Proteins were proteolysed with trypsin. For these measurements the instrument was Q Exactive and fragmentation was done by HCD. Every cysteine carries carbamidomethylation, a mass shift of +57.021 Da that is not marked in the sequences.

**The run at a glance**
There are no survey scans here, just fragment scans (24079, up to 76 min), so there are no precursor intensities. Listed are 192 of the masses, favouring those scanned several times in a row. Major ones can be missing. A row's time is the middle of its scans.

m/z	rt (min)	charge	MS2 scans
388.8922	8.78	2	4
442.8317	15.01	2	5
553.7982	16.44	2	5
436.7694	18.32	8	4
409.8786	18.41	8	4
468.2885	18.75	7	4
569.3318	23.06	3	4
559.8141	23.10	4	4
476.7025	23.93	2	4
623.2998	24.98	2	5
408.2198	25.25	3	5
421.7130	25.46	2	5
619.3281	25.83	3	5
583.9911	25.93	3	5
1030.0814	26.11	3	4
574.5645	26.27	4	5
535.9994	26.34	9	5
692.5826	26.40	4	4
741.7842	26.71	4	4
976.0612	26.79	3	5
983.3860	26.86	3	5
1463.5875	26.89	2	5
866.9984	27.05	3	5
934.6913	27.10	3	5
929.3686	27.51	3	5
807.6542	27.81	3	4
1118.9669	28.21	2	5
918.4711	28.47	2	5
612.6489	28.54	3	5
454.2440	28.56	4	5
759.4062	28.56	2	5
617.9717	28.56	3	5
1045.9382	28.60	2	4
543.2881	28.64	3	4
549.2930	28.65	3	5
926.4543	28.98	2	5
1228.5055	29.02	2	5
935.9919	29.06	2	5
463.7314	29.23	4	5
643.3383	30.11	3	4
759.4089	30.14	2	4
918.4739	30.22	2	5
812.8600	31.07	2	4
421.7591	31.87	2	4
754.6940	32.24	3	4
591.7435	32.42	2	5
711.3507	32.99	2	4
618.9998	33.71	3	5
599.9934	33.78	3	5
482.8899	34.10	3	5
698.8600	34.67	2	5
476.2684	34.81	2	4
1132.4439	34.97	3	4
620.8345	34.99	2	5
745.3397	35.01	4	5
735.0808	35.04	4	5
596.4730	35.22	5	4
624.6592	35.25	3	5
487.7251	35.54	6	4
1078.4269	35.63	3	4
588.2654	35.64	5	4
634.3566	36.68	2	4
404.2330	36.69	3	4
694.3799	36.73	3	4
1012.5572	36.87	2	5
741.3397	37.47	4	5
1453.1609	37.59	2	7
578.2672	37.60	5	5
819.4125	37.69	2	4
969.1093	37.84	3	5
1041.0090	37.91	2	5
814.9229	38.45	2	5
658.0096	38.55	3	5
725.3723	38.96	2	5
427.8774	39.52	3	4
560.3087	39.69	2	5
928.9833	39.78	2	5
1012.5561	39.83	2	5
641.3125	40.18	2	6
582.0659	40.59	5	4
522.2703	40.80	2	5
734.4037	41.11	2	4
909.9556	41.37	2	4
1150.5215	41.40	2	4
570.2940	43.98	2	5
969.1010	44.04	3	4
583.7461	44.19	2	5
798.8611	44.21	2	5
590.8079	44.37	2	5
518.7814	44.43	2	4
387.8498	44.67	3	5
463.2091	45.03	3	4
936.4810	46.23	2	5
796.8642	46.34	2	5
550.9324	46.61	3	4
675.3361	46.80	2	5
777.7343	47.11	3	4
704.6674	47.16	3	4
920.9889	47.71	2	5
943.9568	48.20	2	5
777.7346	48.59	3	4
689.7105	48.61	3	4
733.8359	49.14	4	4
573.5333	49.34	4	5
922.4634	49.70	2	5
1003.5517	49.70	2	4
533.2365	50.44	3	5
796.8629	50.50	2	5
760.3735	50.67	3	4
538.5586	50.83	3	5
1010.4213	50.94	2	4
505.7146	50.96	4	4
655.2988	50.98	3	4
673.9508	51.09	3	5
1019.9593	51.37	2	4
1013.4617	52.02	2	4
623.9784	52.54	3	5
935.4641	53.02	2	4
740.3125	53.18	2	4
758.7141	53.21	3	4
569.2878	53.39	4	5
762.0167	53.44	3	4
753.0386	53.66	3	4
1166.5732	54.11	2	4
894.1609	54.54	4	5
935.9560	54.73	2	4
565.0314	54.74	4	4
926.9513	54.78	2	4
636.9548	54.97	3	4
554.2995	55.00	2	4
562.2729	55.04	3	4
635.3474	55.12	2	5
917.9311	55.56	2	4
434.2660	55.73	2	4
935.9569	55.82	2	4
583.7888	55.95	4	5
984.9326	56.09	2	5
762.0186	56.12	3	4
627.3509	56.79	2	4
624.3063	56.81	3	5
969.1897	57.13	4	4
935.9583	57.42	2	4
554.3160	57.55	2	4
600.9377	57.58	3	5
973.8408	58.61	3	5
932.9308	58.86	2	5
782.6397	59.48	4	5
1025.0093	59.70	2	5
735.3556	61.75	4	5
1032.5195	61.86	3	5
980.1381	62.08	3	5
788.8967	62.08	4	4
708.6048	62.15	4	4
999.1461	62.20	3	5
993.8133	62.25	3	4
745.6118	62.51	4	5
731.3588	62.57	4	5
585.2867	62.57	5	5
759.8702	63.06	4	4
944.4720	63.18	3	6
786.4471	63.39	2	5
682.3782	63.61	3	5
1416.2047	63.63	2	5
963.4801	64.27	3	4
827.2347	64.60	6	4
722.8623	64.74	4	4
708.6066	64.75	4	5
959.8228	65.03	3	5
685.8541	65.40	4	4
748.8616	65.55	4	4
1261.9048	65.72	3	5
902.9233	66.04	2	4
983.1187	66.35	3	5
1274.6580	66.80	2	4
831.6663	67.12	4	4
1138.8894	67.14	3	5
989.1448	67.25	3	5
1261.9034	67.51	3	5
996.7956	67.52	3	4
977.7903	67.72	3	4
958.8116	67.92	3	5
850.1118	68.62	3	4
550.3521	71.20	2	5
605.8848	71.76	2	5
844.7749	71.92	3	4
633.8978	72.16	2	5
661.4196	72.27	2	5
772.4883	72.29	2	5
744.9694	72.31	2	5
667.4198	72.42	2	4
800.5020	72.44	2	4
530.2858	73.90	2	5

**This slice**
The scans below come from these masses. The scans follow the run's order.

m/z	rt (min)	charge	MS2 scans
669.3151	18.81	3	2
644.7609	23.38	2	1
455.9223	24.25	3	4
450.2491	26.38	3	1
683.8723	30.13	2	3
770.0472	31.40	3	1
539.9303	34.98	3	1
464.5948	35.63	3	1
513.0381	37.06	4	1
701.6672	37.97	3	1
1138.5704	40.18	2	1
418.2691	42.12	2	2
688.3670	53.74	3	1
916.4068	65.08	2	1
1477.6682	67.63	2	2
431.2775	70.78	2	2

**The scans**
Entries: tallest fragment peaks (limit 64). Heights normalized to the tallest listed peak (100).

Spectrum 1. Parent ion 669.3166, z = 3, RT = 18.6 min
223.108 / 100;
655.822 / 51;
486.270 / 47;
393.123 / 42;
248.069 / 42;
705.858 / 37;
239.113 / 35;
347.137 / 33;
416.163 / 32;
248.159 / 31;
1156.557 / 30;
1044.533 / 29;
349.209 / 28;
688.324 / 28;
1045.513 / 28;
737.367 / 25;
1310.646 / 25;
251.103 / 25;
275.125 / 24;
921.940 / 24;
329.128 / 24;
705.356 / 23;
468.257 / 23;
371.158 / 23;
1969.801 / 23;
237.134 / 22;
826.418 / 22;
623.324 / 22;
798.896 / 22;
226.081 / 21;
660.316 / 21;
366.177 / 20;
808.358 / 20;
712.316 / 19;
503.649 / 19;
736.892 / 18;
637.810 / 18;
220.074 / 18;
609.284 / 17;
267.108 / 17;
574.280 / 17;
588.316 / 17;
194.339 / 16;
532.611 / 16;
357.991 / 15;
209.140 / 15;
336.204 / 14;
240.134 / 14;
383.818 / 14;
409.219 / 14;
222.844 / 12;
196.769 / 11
Fragment assignments:
  209.14 int. VH-CO
  220.07 int. SC-CO
  223.11 a2
  237.13 int. VH
  239.11 int. HT
  248.07 int. SC
  248.16 y2
  251.10 b2
  267.11 int. HE
  275.13 int. HH
  329.13 int. CSV-H2O
  336.20 int. VVH
  347.14 int. CSV
  349.21 y3
  366.18 int. VHE
  393.12 b3-H2O
  468.26 y4-H2O
  486.27 y4
  623.32 y5
  655.82 y11(2+)
  705.36 y12(2+)
  705.86 y12(2+) iso1
  737.37 y6
  921.94 y16(2+)
  1044.53 y9
  1156.56 y10-NH3
  1310.65 y11
Best candidate: YSCSVVHEGLHNHHTTK (near certain, 99%)

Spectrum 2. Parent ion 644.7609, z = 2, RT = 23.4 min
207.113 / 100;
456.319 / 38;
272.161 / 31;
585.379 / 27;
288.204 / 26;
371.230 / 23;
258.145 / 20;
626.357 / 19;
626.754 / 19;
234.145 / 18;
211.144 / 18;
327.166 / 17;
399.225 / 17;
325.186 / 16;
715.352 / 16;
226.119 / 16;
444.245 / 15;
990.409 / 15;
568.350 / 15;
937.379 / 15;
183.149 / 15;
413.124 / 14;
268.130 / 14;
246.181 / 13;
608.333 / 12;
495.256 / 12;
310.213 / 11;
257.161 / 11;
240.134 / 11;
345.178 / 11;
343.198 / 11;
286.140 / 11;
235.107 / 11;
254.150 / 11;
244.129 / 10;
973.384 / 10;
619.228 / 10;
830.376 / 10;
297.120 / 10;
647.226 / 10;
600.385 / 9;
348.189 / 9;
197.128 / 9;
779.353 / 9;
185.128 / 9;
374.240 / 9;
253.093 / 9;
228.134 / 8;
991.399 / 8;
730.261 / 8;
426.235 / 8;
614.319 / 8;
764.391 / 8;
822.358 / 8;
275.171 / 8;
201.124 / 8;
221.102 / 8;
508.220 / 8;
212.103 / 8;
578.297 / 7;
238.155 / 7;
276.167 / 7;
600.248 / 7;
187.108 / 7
Fragment assignments:
  207.11 a2
  234.15 y2
  235.11 b2
  348.19 y3
  495.26 y4
  578.30 y5-CH4SO
  619.23 a5
  647.23 b5
  715.35 y6-CH4SO
  730.26 b6-CH4SO
  779.35 y6
  830.38 y7-CH4SO
  990.41 y8-CH4SO
Best candidate: SFCDHM(+15.99)FNSK (very likely, 85%)

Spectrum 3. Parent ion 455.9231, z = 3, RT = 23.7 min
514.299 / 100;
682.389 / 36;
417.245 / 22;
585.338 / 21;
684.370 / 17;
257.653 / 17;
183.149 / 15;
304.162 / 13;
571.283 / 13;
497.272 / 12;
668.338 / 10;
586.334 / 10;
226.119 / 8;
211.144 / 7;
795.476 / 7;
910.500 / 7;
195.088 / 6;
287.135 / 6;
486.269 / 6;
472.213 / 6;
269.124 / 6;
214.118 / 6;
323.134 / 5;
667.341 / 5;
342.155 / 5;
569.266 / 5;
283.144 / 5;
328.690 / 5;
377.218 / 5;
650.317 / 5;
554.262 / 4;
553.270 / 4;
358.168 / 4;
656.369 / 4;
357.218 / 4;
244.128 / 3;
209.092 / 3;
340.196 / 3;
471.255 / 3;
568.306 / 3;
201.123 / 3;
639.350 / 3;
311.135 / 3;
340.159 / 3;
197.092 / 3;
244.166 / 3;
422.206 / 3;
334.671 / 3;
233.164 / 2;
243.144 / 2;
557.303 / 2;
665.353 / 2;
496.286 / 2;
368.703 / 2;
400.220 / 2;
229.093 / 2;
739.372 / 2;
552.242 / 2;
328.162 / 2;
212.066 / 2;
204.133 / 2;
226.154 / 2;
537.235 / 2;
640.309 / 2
Fragment assignments:
  183.15 int. LP-CO
  197.09 b2-NH3
  211.14 int. LP
  214.12 b2
  229.09 int. NN
  243.14 int. NK
  244.13 int. KD
  257.65 y4(2+)
  287.14 y2-NH3
  304.16 y2
  311.14 b3-NH3
  328.16 b3
  400.22 y3-NH3
  417.25 y3
  471.26 int. NKDL
  472.21 int. NNKD
  496.29 y4-H2O
  497.27 y4-NH3
  514.30 y4
  553.27 b5-H2O
  554.26 b5-NH3
  568.31 y5-NH3
  571.28 b5
  585.34 y5
  656.37 a6
  667.34 b6-NH3
  682.39 y6
  684.37 b6
  795.48 y7
  910.50 y8
Best candidate: VNNKDLPAPIER (near certain, 99%)

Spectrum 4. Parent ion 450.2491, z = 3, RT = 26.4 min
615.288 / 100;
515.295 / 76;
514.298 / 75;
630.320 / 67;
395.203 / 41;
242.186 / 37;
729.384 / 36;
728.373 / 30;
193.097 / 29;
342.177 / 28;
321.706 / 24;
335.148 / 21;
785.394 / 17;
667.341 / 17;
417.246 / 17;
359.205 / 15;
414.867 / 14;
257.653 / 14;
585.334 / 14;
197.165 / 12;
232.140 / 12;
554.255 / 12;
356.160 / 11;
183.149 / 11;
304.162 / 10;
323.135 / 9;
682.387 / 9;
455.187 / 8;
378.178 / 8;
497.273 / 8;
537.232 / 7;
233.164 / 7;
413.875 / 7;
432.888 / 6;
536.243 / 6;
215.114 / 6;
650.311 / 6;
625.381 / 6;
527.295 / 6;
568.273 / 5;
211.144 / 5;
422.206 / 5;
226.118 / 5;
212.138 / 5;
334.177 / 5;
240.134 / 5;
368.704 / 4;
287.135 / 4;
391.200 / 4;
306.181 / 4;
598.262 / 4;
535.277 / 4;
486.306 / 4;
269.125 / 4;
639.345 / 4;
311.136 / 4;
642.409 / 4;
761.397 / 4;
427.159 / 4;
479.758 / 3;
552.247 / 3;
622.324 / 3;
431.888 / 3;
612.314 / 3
Fragment assignments:
  257.65 y4(2+)
  287.14 y2-NH3
  304.16 y2
  311.14 b3
  334.18 b6(2+)
  417.25 y3
  422.21 b4-NH3
  455.19 int. N(-17.03)NKD
  497.27 y4-NH3
  514.30 y4
  536.24 b5-H2O
  537.23 b5-NH3
  554.26 b5
  585.33 y5
  639.35 a6
  650.31 b6-NH3
  667.34 b6
  682.39 y6
Best candidate: VN(-17.03)NKDLPAPIER (long shot, 35%); or VNN(-17.03)KDLPAPIER (long shot, 35%)
Positional isomers that this scan does not fully resolve.

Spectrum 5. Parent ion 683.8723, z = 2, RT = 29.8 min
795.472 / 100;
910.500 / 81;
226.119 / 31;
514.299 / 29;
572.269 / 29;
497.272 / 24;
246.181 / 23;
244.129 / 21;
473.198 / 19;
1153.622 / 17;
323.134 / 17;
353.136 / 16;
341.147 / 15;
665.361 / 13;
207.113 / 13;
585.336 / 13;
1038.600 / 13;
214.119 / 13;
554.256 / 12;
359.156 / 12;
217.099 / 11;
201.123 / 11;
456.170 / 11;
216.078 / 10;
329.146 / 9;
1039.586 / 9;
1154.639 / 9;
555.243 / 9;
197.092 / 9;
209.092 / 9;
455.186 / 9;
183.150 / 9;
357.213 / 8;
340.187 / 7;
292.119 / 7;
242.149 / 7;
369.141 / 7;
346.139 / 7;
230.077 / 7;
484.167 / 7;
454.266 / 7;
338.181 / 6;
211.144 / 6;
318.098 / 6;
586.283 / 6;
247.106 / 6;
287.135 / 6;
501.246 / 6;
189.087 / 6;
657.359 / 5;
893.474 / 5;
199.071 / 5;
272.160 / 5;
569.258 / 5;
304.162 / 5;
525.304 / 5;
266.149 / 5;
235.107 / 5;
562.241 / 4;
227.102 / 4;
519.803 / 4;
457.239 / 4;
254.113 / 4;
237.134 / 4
Relative to scan 3, this peptide measures about 0.98 Da heavier. The peaks in common include scan 3's b2, y2, y4, y5, y7 and y8. Shifted by that mass: that scan's b3 to 329.15, b5 to 572.27.
Fragment assignments:
  183.15 int. LP-CO
  197.09 b2-NH3
  211.14 int. LP
  214.12 b2
  230.08 int. NN(+0.98)
  244.13 int. N(+0.98)K
  266.15 int. PAP
  287.14 y2-NH3
  304.16 y2
  329.15 b3
  340.19 int. PIE
  357.21 int. KDL
  359.16 int. N(+0.98)KD
  454.27 int. KDLP
  457.24 b4
  473.20 int. NN(+0.98)KD
  497.27 y4-NH3
  514.30 y4
  519.80 y9(2+)
  554.26 b5-H2O
  555.24 b5-NH3
  572.27 b5
  585.34 y5
  665.36 y6-NH3
  795.47 y7
  893.47 y8-NH3
  910.50 y8
  1038.60 y9
  1153.62 y10
Best candidate: VNN(+0.98)KDLPAPIER (near certain, 98%)

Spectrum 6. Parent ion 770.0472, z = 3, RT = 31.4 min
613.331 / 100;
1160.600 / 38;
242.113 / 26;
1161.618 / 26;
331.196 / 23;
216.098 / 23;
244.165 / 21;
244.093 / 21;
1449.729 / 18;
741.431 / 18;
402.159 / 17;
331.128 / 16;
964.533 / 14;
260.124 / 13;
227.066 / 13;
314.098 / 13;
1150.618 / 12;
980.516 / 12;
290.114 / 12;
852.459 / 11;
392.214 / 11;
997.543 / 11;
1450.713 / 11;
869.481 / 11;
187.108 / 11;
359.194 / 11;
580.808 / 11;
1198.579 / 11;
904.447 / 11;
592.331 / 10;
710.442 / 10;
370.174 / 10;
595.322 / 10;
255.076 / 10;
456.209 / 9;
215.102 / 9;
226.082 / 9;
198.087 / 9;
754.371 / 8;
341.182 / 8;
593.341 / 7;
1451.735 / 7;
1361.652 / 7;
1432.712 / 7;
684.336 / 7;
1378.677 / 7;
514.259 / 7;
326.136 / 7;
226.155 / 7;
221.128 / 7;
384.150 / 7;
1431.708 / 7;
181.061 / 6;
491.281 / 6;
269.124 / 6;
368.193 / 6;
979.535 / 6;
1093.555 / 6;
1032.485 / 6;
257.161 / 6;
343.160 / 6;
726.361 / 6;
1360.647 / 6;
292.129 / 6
Fragment assignments:
  187.11 int. VS
  198.09 int. SQ-H2O
  215.10 int. DV
  216.10 int. SQ
  221.13 y4-H2O(2+)
  226.16 y2-H2O
  242.11 int. STA-H2O
  244.09 int. QD
  244.17 y2
  257.16 int. QK
  260.12 int. STA
  269.12 b3-H2O
  290.11 int. AW(+31.99)
  292.13 int. YQ
  331.20 y3
  343.16 int. QDV
  359.19 int. VSTA
  370.17 int. PGQS
  384.15 b4-H2O
  402.16 b4
  580.81 y10(2+)
  595.32 y6-H2O
  613.33 y6
  741.43 y7
  852.46 y8-NH3
  869.48 y8
  904.45 y16(2+)
  979.54 y9-H2O
  980.52 y9-NH3
  997.54 y9
  1160.60 y10
  1360.65 y11-H2O
  1361.65 y11-NH3
  1378.68 y11
  1431.71 y12-H2O
  1432.71 y12-NH3
  1449.73 y12
Best candidate: ASQDVSTAVAW(+31.99)YQQKPGQSPK (very likely, 90%)

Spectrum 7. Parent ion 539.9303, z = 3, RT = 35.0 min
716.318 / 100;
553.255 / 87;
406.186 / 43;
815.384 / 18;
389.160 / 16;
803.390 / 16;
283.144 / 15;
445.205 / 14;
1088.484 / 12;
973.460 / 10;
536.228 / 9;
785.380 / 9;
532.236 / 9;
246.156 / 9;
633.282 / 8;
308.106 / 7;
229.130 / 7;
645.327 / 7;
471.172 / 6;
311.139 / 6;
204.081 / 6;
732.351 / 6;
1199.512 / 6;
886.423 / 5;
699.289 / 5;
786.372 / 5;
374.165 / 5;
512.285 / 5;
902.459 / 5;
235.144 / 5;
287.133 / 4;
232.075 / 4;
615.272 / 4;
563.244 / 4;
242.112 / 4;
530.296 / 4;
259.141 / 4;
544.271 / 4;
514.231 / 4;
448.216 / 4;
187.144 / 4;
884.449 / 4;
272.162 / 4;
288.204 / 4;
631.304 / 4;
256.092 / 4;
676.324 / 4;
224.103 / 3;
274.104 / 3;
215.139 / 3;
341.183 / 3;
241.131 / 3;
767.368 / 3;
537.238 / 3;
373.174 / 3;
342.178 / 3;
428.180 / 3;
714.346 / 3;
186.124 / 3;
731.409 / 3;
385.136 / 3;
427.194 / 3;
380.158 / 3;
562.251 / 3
Fragment assignments:
  204.08 int. CA-CO
  229.13 y2-NH3
  232.08 int. CA
  246.16 y2
  256.09 int. DSA-H2O
  274.10 int. DSA
  283.14 int. YF-CO
  308.11 int. FC
  311.14 int. YF
  373.17 int. DSAV
  389.16 y3-NH3
  406.19 y3
  471.17 int. YFC
  536.23 y4-NH3
  553.26 y4
  699.29 y5-NH3
  716.32 y5
  815.38 y6
  886.42 y7
  973.46 y8
  1088.48 y9
  1199.51 y10-H2O
Best candidate: SLISEDSAVYFCAR (very likely, 90%)

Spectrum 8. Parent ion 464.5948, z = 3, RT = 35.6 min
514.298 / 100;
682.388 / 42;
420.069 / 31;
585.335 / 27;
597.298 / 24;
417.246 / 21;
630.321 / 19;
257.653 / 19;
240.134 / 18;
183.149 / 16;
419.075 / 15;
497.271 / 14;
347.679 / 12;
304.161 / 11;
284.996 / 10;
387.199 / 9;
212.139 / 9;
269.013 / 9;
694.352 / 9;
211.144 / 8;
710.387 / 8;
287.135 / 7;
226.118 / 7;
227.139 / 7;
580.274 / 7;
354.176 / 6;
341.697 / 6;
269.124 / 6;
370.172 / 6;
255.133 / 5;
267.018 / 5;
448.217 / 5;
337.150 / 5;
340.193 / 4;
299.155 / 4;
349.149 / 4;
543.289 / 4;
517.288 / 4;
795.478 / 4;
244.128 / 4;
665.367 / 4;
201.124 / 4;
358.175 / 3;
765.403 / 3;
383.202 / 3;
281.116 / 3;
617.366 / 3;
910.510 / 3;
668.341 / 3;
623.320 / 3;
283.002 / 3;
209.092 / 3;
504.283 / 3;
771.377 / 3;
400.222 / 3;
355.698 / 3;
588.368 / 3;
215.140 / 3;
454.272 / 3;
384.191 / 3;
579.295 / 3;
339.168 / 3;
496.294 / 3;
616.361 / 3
Compared with scan 3, the neutral mass is about 26.02 Da heavier. The peaks in common include scan 3's y2, y3, y4, y4(2+), y5, y6, y7 and y8. Moved by the same mass: that scan's b2 to 240.13, b3 to 354.18, b5 to 597.30, b6 to 710.39.
Fragment assignments:
  183.15 int. LP-CO
  211.14 int. LP
  212.14 a2
  240.13 b2
  244.13 int. KD
  257.65 y4(2+)
  287.14 y2-NH3
  299.16 b5(2+)
  304.16 y2
  337.15 b3-NH3
  341.70 y6(2+)
  354.18 b3
  355.70 b6(2+)
  358.18 int. NKD
  400.22 y3-NH3
  417.25 y3
  496.29 y4-H2O
  497.27 y4-NH3
  514.30 y4
  579.30 b5-H2O
  580.27 b5-NH3
  585.34 y5
  597.30 b5
  665.37 y6-NH3
  682.39 y6
  710.39 b6
  795.48 y7
  910.51 y8
Best candidate: (+26.02)-VNNKDLPAPIER (very likely, 85%)

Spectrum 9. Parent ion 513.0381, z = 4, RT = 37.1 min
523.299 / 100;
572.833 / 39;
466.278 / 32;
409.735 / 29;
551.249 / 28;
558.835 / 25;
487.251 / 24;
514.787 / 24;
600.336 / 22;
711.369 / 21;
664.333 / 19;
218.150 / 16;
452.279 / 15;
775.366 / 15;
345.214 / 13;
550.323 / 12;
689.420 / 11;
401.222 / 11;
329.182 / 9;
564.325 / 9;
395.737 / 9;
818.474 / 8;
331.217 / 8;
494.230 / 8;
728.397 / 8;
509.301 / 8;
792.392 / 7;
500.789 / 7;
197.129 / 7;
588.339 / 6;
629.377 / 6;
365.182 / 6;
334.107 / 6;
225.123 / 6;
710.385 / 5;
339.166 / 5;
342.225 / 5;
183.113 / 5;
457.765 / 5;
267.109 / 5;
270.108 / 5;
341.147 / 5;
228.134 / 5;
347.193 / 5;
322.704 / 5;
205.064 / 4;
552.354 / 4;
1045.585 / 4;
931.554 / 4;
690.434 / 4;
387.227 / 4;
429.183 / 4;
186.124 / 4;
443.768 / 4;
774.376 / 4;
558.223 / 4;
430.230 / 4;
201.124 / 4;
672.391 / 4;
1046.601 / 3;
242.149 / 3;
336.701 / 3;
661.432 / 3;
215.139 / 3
Fragment assignments:
  186.12 b2
  201.12 y2-NH3
  205.06 int. GM(+15.99)
  218.15 y2
  228.13 int. LN
  242.15 int. LQ
  267.11 int. HE
  329.18 y3-H2O
  334.11 int. GM(+15.99)E
  336.70 b6-NH3(2+)
  342.23 b3
  345.21 b6(2+)
  347.19 y3
  401.22 b7-NH3(2+)
  409.74 b7(2+)
  430.23 y4-CH4SO
  457.77 b8-NH3(2+)
  466.28 b8(2+)
  487.25 y5-CH4SO
  494.23 y4
  514.79 b9-NH3(2+)
  523.30 b9(2+)
  551.25 y5
  564.33 b10-NH3(2+)
  572.83 b10(2+)
  600.34 y6-CH4SO
  629.38 b11(2+)
  664.33 y6
  672.39 b6-NH3
  689.42 b6
  728.40 y7-CH4SO
  774.38 y7-H2O
  775.37 y7-NH3
  792.39 y7
  931.55 b8
  1045.59 b9
Best candidate: KGRPLHELNVLQLGM(+15.99)EAK (near certain, 99%)

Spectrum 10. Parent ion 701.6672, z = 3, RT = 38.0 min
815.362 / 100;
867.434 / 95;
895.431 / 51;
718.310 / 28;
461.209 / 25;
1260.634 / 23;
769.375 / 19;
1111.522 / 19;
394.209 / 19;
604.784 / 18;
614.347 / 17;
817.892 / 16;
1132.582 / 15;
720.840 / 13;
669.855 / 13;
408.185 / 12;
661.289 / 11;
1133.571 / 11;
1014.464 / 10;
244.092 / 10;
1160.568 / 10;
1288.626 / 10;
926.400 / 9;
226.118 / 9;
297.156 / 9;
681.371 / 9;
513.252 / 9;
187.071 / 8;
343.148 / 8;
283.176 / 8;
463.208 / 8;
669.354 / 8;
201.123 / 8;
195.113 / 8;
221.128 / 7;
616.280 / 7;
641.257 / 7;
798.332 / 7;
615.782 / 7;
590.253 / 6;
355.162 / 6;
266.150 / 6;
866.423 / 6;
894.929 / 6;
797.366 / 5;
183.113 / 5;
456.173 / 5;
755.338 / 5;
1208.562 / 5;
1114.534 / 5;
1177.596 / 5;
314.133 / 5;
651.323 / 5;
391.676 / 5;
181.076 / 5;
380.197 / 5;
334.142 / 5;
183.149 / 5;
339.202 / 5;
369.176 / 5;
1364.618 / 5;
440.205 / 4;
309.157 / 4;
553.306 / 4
Fragment assignments: -
Best candidate: no reliable match

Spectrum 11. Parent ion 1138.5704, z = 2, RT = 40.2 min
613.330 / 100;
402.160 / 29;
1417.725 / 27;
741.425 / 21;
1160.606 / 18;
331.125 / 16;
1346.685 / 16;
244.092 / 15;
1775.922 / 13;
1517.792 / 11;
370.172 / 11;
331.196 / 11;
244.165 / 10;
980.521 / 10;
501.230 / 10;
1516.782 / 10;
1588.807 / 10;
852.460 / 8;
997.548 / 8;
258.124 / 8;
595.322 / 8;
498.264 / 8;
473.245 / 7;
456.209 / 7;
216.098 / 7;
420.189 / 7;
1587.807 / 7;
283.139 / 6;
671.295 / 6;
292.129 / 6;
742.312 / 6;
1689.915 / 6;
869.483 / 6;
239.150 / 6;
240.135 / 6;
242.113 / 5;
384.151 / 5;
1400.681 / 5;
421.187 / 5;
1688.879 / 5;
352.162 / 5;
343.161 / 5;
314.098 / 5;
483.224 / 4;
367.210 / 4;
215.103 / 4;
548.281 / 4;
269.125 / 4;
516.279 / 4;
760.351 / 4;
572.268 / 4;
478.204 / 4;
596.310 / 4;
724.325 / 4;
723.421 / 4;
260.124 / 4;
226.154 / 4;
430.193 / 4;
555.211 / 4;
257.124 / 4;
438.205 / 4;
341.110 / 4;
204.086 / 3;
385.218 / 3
Against scan 6, this peptide measures about 31.99 Da lighter. Shared peaks include that scan's b4, y2, y3, y6, y7, y8, y9 and y10. Shifted by that mass: scan 6's y11 to 1346.69, y12 to 1417.73.
Fragment assignments:
  215.10 int. DV
  216.10 int. SQ
  226.15 y2-H2O
  242.11 int. STA-H2O
  244.09 int. QD
  244.17 y2
  257.12 int. QQ
  258.12 int. AW
  260.12 int. STA
  269.13 b3-H2O
  283.14 int. PGQ
  292.13 int. YQ
  331.13 int. SQD
  331.20 y3
  343.16 int. QDV
  370.17 int. PGQS
  384.15 b4-H2O
  385.22 int. QQK
  402.16 b4
  420.19 int. YQQ
  421.19 int. AWY
  430.19 int. SQDV
  483.22 b5-H2O
  498.26 y5-H2O
  501.23 b5
  516.28 y5
  548.28 int. YQQK
  595.32 y6-H2O
  596.31 y6-NH3
  613.33 y6
  671.30 b7-H2O
  723.42 y7-H2O
  741.43 y7
  760.35 b8
  852.46 y8-NH3
  869.48 y8
  980.52 y9-NH3
  997.55 y9
  1160.61 y10
  1346.69 y11
  1400.68 y12-NH3
  1417.73 y12
  1516.78 y13
  1517.79 y13 iso1
  1587.81 y14
  1588.81 y14 iso1
  1688.88 y15
  1775.92 y16
Best candidate: ASQDVSTAVAWYQQKPGQSPK (near certain, 99%)

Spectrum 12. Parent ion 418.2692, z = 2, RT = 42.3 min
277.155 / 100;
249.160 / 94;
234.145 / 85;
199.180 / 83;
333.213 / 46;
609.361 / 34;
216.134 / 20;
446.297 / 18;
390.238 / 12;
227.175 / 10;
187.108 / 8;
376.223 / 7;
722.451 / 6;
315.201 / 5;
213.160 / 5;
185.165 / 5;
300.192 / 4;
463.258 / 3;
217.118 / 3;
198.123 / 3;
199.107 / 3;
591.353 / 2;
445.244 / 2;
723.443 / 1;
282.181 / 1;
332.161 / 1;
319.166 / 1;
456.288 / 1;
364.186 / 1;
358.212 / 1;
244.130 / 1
Fragment assignments:
  185.17 int. LV-CO
  187.11 int. VS
  199.18 a2
  213.16 int. LV
  216.13 y2-H2O
  217.12 y2-NH3
  227.18 b2
  234.15 y2
  249.16 int. IY-CO
  277.16 int. IY
  282.18 int. LVS-H2O
  300.19 int. LVS
  315.20 y3-H2O
  333.21 y3
  376.22 int. YLV
  390.24 b3
  446.30 y4
  463.26 int. YLVS
  591.35 y5-H2O
  609.36 y5
  722.45 y6
Best candidate: LIYLVSK (near certain, 99%)

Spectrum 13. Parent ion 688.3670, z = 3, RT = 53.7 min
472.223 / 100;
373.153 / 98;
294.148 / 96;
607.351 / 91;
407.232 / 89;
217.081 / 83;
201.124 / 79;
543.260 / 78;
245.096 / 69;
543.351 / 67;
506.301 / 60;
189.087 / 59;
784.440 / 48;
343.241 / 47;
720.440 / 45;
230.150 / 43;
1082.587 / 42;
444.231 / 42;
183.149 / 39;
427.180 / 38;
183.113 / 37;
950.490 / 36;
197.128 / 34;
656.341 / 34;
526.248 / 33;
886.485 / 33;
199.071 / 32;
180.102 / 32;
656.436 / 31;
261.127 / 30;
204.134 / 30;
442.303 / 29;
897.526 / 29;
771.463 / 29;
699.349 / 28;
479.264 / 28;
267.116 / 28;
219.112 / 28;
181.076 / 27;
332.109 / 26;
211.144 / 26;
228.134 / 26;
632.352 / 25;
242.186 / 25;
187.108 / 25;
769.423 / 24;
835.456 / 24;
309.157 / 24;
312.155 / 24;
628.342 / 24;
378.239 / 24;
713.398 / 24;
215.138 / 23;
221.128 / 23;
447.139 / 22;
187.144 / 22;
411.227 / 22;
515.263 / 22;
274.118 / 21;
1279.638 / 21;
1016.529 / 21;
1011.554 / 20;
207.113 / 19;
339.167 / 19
Fragment assignments:
  230.15 y2-CH4SO
  242.19 b2
  294.15 y2
  332.11 int. SED
  373.15 int. PM(+15.99)Q
  407.23 y3
  442.30 y4-CH4SO
  447.14 int. SEDD
  472.22 int. PM(+15.99)QV
  506.30 y4
  543.26 int. PM(+15.99)QVA
  543.35 y5-CH4SO
  607.35 y5
  656.34 int. PM(+15.99)QVAL
  656.44 y6-CH4SO
  713.40 b6
  720.44 y6
  771.46 y7-CH4SO
  784.44 b7
  835.46 y7
  886.49 y8-CH4SO
  897.53 b8
  950.49 y8
  1279.64 y11
Best candidate: LKPM(+15.99)QVALSEDDLTVLM(+15.99)K (near certain, 99%)

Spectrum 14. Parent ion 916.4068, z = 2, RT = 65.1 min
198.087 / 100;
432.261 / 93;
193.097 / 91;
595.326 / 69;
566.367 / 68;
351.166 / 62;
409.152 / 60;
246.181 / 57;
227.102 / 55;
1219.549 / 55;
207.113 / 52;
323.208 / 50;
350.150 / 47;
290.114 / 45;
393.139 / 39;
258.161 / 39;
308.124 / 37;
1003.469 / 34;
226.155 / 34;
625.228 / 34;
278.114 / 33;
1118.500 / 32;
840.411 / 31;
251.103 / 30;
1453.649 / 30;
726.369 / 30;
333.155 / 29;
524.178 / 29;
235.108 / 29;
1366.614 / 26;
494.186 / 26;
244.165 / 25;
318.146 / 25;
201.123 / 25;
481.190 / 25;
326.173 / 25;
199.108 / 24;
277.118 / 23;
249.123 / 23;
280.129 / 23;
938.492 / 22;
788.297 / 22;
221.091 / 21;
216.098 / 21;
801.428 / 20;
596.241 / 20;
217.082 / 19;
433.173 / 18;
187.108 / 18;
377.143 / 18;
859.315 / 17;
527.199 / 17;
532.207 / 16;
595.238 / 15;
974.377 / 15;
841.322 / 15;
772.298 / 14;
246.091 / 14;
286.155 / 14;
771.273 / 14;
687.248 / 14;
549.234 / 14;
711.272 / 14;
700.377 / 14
Fragment assignments:
  198.09 b3-H2O
  216.10 b3
  246.18 y2
  290.11 int. SGY-H2O
  308.12 int. SGY
  393.14 int. DYN
  409.15 int. YNM
  432.26 y3
  481.19 int. MYW
  494.19 int. TDYN
  524.18 int. DYNM
  595.24 int. NMYW
  595.33 y4
  726.37 y5
  840.41 y6
  1003.47 y7
  1118.50 y8
  1219.55 y9
  1366.61 y10
  1453.65 y11
Best candidate: ASGYSFTDYNMYWVK (near certain, 99%)

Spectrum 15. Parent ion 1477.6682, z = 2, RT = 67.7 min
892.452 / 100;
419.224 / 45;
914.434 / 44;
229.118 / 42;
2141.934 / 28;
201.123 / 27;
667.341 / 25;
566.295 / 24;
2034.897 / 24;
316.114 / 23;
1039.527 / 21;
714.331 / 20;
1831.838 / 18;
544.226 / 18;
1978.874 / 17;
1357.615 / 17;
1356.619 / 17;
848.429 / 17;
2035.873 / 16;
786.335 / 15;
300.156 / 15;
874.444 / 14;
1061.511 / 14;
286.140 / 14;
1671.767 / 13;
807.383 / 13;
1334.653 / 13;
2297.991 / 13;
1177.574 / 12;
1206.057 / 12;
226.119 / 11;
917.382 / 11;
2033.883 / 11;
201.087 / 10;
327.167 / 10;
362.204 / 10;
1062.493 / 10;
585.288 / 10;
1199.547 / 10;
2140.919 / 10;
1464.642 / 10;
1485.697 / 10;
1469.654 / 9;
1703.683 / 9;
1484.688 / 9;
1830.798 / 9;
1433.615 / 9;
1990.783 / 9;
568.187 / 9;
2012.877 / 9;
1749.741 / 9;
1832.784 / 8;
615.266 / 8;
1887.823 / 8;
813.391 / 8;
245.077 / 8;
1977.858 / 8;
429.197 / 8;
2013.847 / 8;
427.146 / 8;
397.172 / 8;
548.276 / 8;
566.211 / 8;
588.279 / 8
Fragment assignments: -
Best candidate: no peptide assigned

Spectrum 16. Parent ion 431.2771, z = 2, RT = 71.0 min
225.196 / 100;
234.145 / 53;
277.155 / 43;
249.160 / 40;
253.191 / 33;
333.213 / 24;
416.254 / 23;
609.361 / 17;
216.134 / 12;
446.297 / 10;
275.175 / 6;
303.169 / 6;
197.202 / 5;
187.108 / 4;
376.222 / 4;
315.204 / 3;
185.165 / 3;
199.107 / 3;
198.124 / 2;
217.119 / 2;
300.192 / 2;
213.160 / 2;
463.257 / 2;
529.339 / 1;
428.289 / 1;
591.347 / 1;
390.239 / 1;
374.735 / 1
Against scan 12, this peptide measures about 26.02 Da heavier. Recurring here: that scan's y2, y3, y4 and y5. Shifted by that mass: scan 12's b2 to 253.19, b3 to 416.25.
Fragment assignments:
  185.17 int. LV-CO
  187.11 int. VS
  213.16 int. LV
  216.13 y2-H2O
  217.12 y2-NH3
  225.20 a2
  234.15 y2
  249.16 int. IY-CO
  253.19 b2
  277.16 int. IY
  300.19 int. LVS
  315.20 y3-H2O
  333.21 y3
  376.22 int. YLV
  390.24 int. IYL
  416.25 b3
  428.29 y4-H2O
  446.30 y4
  463.26 int. YLVS
  529.34 b4
  591.35 y5-H2O
  609.36 y5
Best candidate: (+26.02)-LIYLVSK (very likely, 90%)

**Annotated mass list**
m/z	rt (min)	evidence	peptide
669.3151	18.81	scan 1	YSCSVVHEGLHNHHTTK
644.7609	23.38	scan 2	SFCDHM(+15.99)FNSK
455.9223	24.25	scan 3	VNNKDLPAPIER
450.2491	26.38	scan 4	VN(-17.03)NKDLPAPIER (only a guess)
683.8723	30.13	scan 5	VNN(+0.98)KDLPAPIER
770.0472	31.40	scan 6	ASQDVSTAVAW(+31.99)YQQKPGQSPK
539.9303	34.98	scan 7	SLISEDSAVYFCAR
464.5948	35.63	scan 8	(+26.02)-VNNKDLPAPIER
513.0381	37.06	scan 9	KGRPLHELNVLQLGM(+15.99)EAK
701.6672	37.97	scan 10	unknown
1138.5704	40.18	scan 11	ASQDVSTAVAWYQQKPGQSPK
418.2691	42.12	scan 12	LIYLVSK
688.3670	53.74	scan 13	LKPM(+15.99)QVALSEDDLTVLM(+15.99)K
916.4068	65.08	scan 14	ASGYSFTDYNMYWVK
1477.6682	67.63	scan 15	unknown
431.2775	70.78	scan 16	(+26.02)-LIYLVSK